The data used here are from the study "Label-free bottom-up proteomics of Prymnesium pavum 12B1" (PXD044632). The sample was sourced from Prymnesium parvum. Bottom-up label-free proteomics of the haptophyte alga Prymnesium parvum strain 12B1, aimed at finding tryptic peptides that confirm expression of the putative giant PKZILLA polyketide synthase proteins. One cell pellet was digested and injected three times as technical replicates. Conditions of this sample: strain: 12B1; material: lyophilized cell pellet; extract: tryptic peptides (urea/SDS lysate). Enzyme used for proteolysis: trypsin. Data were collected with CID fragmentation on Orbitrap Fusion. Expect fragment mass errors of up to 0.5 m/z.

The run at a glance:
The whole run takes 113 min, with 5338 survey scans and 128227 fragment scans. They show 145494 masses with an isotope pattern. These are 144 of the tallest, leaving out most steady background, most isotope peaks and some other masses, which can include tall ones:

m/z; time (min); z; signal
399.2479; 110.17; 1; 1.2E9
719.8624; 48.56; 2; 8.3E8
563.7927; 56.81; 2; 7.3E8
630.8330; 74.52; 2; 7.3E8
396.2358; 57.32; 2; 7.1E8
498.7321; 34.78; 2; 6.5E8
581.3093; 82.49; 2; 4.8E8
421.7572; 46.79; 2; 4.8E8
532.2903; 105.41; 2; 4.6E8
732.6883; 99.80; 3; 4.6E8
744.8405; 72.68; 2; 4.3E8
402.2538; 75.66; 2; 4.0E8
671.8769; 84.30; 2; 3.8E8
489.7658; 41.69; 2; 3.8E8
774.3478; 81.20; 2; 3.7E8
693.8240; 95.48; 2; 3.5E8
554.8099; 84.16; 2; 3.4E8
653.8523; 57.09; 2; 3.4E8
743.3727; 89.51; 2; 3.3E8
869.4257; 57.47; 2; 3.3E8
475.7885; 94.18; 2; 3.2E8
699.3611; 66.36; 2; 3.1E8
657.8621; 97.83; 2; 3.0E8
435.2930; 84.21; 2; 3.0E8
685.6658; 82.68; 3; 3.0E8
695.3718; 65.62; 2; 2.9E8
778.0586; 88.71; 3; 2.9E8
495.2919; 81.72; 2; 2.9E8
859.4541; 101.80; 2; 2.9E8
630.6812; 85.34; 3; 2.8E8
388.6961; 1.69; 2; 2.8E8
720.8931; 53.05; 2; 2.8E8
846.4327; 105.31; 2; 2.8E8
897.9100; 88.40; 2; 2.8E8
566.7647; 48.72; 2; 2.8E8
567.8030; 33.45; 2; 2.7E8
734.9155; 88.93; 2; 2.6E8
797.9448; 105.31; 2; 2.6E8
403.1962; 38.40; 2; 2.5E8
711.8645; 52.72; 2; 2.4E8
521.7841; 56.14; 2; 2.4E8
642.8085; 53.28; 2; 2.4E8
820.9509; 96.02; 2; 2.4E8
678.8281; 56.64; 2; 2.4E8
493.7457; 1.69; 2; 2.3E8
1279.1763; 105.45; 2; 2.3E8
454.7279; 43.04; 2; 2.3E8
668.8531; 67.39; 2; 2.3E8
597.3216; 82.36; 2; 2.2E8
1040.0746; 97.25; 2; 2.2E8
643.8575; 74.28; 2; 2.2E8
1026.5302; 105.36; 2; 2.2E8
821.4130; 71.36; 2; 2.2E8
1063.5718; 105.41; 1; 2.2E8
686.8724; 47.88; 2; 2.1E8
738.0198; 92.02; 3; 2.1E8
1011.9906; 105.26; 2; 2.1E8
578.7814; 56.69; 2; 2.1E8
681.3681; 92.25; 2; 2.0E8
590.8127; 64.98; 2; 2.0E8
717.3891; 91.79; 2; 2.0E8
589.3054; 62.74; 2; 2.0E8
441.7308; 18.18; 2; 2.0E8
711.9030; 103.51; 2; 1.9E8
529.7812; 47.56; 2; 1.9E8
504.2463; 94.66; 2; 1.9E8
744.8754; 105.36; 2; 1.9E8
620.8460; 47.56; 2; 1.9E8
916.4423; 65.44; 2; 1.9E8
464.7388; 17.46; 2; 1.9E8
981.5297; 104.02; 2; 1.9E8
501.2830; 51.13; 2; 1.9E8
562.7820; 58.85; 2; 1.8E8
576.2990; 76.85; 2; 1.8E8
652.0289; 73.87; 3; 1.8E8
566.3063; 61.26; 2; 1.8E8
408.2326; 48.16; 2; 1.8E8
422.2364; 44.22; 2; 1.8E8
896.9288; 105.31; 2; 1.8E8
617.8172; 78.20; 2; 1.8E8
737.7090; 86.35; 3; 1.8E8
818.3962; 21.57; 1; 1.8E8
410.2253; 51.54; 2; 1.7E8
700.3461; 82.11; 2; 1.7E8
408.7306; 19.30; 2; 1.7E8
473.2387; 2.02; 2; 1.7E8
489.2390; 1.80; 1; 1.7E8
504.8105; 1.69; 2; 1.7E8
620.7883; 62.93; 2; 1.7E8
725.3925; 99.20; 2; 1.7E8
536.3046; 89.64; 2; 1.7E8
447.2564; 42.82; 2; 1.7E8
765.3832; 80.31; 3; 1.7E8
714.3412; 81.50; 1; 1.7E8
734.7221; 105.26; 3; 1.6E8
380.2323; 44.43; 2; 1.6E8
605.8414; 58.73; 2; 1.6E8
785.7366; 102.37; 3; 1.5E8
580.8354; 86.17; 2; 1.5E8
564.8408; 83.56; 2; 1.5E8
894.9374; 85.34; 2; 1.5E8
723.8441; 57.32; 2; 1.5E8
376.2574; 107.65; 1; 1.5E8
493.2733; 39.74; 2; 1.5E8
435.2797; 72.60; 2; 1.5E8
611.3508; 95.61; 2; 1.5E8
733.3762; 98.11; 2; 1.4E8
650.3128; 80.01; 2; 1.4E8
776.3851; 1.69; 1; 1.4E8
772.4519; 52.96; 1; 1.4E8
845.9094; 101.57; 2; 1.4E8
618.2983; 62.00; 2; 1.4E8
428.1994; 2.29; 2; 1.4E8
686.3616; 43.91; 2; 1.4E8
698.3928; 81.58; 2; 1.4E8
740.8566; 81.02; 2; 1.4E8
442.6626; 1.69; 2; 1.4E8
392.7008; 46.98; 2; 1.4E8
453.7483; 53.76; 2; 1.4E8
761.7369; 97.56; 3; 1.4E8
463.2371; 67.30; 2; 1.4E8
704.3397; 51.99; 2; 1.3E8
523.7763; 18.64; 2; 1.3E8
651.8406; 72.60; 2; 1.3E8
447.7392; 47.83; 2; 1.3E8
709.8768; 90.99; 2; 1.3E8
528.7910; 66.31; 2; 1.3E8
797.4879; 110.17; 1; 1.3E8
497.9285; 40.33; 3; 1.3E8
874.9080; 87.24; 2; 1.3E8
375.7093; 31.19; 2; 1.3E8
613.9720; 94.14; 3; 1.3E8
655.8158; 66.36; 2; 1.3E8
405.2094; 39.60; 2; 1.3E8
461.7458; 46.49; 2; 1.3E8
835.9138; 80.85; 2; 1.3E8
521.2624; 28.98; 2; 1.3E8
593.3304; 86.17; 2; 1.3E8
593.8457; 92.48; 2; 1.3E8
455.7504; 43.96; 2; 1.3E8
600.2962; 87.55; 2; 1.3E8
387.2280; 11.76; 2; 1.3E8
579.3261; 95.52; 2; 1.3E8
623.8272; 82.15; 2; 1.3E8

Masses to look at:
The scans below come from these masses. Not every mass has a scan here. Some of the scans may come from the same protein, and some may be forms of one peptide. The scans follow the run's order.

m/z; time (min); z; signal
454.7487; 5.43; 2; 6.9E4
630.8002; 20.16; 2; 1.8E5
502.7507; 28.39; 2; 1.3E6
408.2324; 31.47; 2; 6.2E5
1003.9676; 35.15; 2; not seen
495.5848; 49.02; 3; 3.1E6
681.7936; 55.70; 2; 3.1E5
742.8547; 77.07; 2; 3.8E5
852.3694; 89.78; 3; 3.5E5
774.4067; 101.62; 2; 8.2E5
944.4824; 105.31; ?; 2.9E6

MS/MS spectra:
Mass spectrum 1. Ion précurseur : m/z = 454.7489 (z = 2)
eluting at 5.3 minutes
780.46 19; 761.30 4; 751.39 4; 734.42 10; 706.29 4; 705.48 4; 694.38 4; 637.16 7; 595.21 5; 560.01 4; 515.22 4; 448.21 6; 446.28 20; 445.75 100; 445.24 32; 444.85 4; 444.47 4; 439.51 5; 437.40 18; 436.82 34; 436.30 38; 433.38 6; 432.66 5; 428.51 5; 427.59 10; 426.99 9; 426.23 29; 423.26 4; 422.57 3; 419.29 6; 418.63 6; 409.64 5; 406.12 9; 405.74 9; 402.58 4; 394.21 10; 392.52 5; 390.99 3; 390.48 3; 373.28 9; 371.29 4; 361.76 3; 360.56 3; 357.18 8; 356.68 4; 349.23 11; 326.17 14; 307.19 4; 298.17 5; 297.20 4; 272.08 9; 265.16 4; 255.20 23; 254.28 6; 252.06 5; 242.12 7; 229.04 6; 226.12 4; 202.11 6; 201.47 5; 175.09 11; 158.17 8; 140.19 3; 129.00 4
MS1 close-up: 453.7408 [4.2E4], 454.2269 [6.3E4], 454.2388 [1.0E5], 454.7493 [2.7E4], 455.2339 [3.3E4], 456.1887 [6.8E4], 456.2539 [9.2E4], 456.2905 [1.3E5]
Marked peaks: 175.09: y1; 297.20: b3-NH3; 349.23: y3; 445.75: precursor-H2O++; 448.21: y4; 705.48: y6-H2O; 734.42: b7; 780.46: y7
Plausible peptides:
1) KGQFVSSR (prob. 90%)

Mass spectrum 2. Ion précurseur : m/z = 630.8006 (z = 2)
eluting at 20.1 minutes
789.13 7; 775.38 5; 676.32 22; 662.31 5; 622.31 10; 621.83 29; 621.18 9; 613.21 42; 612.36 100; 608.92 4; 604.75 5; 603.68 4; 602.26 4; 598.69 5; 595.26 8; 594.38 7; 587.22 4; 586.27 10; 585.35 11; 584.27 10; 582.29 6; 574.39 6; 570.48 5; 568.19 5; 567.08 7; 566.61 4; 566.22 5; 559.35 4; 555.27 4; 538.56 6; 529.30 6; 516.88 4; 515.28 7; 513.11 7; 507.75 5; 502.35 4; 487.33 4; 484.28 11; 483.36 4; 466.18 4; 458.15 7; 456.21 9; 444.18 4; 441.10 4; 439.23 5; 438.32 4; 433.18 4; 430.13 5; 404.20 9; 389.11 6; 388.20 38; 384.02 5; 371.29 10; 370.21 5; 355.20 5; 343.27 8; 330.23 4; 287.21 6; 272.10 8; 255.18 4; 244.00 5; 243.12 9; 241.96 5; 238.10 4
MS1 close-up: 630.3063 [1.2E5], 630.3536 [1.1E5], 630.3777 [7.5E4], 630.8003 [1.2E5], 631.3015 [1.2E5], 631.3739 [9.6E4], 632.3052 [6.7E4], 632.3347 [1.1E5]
Marked peaks: 287.21: b3; 404.20: y3; 444.18: a5; 585.35: b6; 621.83: precursor-H2O++; 676.32: y6
Plausible peptides:
1) GQTGQISNAC[Carbamidomethyl]PK (prob. 98%)

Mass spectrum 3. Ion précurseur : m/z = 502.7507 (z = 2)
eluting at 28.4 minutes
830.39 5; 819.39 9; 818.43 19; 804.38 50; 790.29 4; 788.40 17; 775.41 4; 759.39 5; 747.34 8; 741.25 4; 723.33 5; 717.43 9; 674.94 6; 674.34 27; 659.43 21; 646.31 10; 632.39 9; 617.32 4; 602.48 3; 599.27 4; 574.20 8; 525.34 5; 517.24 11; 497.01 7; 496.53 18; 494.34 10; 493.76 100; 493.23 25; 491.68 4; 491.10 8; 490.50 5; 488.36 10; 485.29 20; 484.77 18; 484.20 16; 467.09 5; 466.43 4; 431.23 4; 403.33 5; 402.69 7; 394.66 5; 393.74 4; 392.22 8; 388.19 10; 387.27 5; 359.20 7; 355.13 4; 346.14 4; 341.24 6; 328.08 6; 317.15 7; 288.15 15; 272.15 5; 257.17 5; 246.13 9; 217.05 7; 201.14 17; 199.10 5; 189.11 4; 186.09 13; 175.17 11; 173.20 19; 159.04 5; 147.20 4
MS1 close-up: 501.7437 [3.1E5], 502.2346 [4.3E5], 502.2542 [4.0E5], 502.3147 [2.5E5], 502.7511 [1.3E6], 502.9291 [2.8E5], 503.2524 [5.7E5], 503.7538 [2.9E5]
Marked peaks: 173.20: a2; 175.17: y1; 201.14: b2; 246.13: y2; 288.15: b3; 317.15: y3; 341.24: b4-H2O; 359.20: b4; 388.19: y4; 402.69: y8++; 488.36: b5; 493.76: precursor-H2O++; 517.24: y5; 599.27: b6-H2O; 617.32: b6; 646.31: y6; 717.43: y7; 741.25: b8-H2O; 759.39: b8; 804.38: y8; 830.39: b9
Plausible peptides:
1) SLSAEEAAAR (prob. 99%)

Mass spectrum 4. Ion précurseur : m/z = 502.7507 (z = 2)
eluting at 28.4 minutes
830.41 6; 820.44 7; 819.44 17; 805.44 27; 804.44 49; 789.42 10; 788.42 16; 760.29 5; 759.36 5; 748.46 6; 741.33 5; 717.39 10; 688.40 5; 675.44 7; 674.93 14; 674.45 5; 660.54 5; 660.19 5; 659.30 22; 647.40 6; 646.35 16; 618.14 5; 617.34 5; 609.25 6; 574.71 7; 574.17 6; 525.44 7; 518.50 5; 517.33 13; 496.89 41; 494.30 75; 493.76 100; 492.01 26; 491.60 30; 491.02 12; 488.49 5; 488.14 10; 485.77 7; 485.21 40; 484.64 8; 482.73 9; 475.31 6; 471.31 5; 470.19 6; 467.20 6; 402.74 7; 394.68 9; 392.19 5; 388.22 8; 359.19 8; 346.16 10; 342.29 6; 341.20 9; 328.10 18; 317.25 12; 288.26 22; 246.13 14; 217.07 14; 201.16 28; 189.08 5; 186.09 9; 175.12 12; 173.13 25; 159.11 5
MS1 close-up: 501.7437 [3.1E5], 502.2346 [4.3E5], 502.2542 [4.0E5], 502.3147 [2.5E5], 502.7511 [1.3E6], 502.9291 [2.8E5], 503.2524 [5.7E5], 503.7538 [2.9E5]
The same precursor as scan 3 and at about the same time. The peaks in common include that scan's y2, y3, y4, y5, y6, y7, y8 and y8++.
Marked peaks: 173.13: a2; 175.12: y1; 201.16: b2; 246.13: y2; 288.26: b3; 317.25: y3; 341.20: b4-H2O; 359.19: b4; 388.22: y4; 402.74: y8++; 470.19: b5-H2O; 488.14: b5; 493.76: precursor-H2O++; 517.33: y5; 518.50: y5 isotope; 617.34: b6; 646.35: y6; 647.40: y6 isotope; 688.40: b7; 717.39: y7; 741.33: b8-H2O; 759.36: b8; 804.44: y8; 805.44: y8 isotope; 830.41: b9
Plausible peptides:
1) SLSAEEAAAR (prob. 99%)

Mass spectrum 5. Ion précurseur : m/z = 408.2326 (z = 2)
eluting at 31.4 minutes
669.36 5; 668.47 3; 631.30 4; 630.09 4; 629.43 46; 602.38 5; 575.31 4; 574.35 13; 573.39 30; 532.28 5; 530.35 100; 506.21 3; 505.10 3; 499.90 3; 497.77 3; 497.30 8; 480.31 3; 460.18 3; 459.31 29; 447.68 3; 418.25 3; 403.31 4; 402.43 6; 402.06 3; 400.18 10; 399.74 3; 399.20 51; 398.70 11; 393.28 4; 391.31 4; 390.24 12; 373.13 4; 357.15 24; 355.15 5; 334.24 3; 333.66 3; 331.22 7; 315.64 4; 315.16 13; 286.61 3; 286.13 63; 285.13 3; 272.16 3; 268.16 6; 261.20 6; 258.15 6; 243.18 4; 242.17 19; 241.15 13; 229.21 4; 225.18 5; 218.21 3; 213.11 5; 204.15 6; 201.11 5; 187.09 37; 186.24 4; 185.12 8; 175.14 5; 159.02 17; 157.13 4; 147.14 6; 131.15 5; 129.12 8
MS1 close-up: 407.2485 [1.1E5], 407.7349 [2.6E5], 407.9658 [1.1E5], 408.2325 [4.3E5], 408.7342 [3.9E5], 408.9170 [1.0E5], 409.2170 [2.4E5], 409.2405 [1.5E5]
Marked peaks: 129.12: y1-H2O; 147.14: y1; 159.02: a2; 187.09: b2; 201.11: y2-NH3; 218.21: y2; 258.15: a3; 268.16: b3-H2O; 286.13: b3; 315.16: y7++; 331.22: y3; 357.15: b4; 399.20: precursor-H2O++; 459.31: y5; 460.18: y5 isotope; 530.35: y6; 629.43: y7; 669.36: b8
Plausible peptides:
1) DAVAGALAK (prob. 99%)

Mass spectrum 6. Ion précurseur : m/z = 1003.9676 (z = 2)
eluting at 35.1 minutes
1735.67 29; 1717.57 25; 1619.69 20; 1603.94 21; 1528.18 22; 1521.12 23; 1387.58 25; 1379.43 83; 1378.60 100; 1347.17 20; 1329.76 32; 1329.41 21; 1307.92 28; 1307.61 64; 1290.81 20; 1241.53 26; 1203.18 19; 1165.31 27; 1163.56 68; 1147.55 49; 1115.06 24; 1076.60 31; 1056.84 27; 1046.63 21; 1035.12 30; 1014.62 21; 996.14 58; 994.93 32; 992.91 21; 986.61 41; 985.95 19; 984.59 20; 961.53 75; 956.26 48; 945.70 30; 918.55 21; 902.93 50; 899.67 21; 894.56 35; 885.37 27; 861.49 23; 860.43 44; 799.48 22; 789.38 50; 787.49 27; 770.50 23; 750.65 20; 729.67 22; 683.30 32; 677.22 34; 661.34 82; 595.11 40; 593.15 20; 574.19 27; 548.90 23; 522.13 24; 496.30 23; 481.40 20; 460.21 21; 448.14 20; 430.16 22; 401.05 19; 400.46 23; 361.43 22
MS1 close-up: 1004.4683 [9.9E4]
Marked peaks: 400.46: y3; 574.19: y5; 661.34: y6; 683.30: b7-NH3; 770.50: b8-NH3; 787.49: b8; 789.38: y7; 860.43: y8; 861.49: y8 isotope; 902.93: y18++; 961.53: y9; 994.93: precursor-H2O++; 1046.63: b11; 1076.60: y10; 1147.55: b12; 1163.56: y11; 1307.61: y13; 1378.60: y14; 1379.43: y14 isotope; 1619.69: y16; 1735.67: b18
Plausible peptides:
1) TTANQLASGSDTAQSSSQPR (prob. 99%)

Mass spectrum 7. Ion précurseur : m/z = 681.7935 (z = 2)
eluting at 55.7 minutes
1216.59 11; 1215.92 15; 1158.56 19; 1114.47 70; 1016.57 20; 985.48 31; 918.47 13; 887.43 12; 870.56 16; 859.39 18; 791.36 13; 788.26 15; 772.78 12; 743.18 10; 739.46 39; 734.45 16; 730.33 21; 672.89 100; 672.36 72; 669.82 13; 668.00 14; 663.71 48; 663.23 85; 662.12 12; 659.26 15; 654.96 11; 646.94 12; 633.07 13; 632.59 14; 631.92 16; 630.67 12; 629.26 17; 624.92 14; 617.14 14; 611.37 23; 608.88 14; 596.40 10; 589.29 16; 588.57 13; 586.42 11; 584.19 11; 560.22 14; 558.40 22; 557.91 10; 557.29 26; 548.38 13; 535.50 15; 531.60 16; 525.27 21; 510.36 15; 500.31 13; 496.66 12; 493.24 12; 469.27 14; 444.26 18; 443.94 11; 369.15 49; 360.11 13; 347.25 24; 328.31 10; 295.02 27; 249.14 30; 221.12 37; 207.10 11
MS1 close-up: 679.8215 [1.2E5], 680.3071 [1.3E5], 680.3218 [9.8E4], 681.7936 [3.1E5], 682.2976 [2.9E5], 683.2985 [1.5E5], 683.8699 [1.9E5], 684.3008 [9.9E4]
Marked peaks: 221.12: a2; 249.14: b2; 347.25: y3; 360.11: b3-H2O; 493.24: b4; 510.36: y4; 557.91: y9++; 611.37: y5; 672.89: precursor-H2O++; 739.46: y6; 870.56: y7; 985.48: y8; 1016.57: b8; 1114.47: y9; 1216.59: b10
Plausible peptides:
1) FTEDMQTYAEK (prob. 99%)

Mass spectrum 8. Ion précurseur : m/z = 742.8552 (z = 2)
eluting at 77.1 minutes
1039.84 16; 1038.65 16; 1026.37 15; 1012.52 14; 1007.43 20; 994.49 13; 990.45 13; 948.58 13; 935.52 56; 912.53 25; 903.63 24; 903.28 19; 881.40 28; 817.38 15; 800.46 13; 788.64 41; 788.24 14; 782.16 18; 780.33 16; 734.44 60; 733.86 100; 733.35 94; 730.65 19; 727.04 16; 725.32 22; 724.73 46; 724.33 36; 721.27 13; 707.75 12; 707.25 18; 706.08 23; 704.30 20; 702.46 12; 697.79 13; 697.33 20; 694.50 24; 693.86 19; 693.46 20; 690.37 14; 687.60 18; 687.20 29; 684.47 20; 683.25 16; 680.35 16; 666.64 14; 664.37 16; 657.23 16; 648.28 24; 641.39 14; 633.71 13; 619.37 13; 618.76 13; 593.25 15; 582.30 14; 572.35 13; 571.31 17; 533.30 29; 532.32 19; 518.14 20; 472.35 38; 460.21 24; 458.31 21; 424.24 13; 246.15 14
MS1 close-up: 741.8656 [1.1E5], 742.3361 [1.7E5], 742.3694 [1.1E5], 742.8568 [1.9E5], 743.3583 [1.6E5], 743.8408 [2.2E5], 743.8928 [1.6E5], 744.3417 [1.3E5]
Marked peaks: 246.15: y2; 460.21: y4; 532.32: b6-H2O; 533.30: b6-NH3; 680.35: b7-NH3; 687.60: y7; 697.33: b7; 733.86: precursor-H2O++; 780.33: b8-H2O; 788.64: y8; 912.53: b10; 935.52: y9; 1007.43: b11-H2O
Plausible peptides:
1) GNTGGYFTGGIDVAR (prob. 99%)

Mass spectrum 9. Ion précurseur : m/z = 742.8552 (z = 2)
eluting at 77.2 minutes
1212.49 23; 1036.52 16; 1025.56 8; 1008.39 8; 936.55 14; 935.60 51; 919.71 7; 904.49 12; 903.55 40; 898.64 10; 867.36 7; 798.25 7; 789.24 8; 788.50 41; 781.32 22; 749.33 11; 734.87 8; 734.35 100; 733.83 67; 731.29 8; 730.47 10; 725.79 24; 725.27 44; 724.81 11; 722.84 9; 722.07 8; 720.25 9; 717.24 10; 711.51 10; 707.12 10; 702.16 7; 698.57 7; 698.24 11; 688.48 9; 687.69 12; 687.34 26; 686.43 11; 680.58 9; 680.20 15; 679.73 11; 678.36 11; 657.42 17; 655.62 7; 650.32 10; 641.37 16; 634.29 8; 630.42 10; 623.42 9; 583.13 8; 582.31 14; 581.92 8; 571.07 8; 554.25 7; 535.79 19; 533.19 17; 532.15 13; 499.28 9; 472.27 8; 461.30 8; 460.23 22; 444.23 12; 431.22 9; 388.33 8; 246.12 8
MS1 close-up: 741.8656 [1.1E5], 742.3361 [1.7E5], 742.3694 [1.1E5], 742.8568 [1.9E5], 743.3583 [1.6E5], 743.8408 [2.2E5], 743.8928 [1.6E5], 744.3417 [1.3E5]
Same precursor as scan 8 and at about the same time. Recurring here: scan 8's y2, y4, y7, y8 and y9.
Marked peaks: 246.12: y2; 460.23: y4; 461.30: y4 isotope; 532.15: b6-H2O; 533.19: b6-NH3; 630.42: y6; 657.42: y13++; 680.20: b7-NH3; 687.34: y7; 734.35: precursor-H2O++; 781.32: b8-NH3; 788.50: y8; 798.25: b8; 935.60: y9; 936.55: y9 isotope; 1008.39: b11-NH3; 1025.56: b11; 1212.49: y12
Plausible peptides:
1) GNTGGYFTGGIDVAR (prob. 99%)

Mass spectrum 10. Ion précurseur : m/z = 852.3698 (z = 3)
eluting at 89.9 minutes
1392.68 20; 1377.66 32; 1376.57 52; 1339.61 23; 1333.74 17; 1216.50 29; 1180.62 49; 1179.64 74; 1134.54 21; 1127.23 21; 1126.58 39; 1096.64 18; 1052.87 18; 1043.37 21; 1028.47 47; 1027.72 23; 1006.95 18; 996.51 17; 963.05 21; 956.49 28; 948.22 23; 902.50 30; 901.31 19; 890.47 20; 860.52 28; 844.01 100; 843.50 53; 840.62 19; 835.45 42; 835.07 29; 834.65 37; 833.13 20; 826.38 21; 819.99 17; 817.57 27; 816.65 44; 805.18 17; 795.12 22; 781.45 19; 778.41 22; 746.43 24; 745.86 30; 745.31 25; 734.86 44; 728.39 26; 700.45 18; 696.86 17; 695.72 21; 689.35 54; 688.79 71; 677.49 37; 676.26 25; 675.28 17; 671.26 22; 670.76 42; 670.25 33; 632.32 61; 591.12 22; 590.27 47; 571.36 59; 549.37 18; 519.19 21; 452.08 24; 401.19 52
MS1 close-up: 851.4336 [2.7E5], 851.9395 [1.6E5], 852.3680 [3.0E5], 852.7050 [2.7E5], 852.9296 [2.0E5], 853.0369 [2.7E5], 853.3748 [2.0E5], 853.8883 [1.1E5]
Marked peaks: 590.27: y11++; 632.32: b6; 670.76: y12++; 688.79: b12++; 728.39: b13-H2O++; 734.86: y13++; 778.41: y7; 835.45: y8; 901.31: b9; 1179.64: y11; 1180.62: y11 isotope; 1216.50: b11; 1339.61: y12; 1376.57: b12; 1377.66: b12 isotope
Plausible peptides:
1) GGDM[Oxidation]VRPGDWEC[Carbamidomethyl]PSC[Carbamidomethyl]GLNVFASK (prob. 90%)

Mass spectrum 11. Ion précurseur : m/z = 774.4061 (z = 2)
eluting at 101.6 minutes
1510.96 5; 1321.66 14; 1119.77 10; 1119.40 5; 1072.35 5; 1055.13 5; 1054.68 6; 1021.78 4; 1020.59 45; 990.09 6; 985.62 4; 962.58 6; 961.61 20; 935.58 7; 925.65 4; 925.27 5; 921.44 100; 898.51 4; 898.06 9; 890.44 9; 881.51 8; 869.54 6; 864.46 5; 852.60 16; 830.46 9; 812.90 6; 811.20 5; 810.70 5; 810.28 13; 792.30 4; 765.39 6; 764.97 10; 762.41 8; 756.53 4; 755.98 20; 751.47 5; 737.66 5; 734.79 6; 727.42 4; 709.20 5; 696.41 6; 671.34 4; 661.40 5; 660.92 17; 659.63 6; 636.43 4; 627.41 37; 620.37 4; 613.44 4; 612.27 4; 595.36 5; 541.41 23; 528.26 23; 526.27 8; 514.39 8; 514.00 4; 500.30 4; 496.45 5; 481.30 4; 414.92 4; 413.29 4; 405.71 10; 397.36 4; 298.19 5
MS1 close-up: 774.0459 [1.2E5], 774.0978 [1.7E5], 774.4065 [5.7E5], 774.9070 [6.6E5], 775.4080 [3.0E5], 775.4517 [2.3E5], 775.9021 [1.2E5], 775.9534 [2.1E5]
Marked peaks: 298.19: b3; 500.30: a5; 528.26: b5; 627.41: b6; 661.40: y11++; 765.39: precursor-H2O++; 921.44: y7; 1020.59: y8; 1021.78: y8 isotope; 1119.77: y9; 1321.66: y11
Plausible peptides:
1) LIAMVVPDELYER (prob. 99%)

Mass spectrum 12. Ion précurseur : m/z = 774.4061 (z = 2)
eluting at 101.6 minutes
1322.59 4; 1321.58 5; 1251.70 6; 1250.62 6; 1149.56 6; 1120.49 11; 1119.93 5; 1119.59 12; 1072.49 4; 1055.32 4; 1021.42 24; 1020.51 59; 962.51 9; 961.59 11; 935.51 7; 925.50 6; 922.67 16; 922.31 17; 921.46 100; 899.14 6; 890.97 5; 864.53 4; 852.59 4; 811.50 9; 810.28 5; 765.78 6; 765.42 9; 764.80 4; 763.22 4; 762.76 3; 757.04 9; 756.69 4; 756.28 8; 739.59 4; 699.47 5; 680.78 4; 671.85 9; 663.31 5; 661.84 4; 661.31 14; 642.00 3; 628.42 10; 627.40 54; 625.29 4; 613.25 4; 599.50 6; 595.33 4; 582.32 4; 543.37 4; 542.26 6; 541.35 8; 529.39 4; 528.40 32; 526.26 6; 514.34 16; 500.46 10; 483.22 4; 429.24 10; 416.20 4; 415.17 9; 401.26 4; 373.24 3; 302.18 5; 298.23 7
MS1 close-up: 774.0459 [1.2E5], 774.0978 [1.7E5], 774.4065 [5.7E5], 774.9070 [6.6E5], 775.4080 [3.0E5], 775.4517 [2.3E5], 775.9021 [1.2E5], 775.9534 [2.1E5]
The same precursor as scan 11 and at about the same time. Recurring here: that scan's b3, b5, b6, y7, y8, y9, y11 and y11++.
Marked peaks: 298.23: b3; 401.26: a4; 429.24: b4; 500.46: a5; 528.40: b5; 529.39: b5 isotope; 599.50: a6; 627.40: b6; 628.42: b6 isotope; 661.31: y11++; 765.42: precursor-H2O++; 811.50: a8; 921.46: y7; 922.31: y7 isotope; 1020.51: y8; 1021.42: y8 isotope; 1119.59: y9; 1250.62: y10; 1321.58: y11; 1322.59: y11 isotope
Plausible peptides:
1) LIAMVVPDELYER (prob. 90%)

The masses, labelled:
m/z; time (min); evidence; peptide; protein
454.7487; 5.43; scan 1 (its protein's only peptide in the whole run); KGQFVSSR; Nucleotide-diphospho-sugar transferase domain-containing protein (A0AB34JBY7) (rests on one peptide)
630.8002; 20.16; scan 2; GQTGQISNAC[Carbamidomethyl]PK; SAP domain-containing protein (A0AB34K5P4)
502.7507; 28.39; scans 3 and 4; SLSAEEAAAR; PDZ domain-containing protein (A0AB34J4Z3)
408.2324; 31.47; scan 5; DAVAGALAK; SAP domain-containing protein (A0AB34K5P4)
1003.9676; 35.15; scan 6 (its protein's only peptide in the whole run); TTANQLASGSDTAQSSSQPR; Uncharacterized protein (A0AB34JW21) (rests on one peptide)
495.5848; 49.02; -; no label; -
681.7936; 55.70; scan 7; FTEDMQTYAEK; EF-hand domain-containing protein (A0AB34JRN8)
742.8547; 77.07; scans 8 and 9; GNTGGYFTGGIDVAR; PDZ domain-containing protein (A0AB34J4Z3)
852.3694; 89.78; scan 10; GGDM[Oxidation]VRPGDWEC[Carbamidomethyl]PSC[Carbamidomethyl]GLNVFASK; CSD domain-containing protein (A0AB34ITB0)
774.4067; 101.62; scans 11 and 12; LIAMVVPDELYER; SAP domain-containing protein (A0AB34K5P4)
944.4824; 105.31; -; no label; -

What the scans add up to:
- Scans 2, 5, 11 and 12: 3 peptides of SAP domain-containing protein (AB1Y20_009436, A0AB34K5P4). These scans cover residues 313-325, 337-345 and 401-412 of its 489 residues.
- Scans 3, 4, 8 and 9: 2 peptides of PDZ domain-containing protein (AB1Y20_003546, A0AB34J4Z3). These scans cover residues 193-202 and 288-302 of its 431 residues.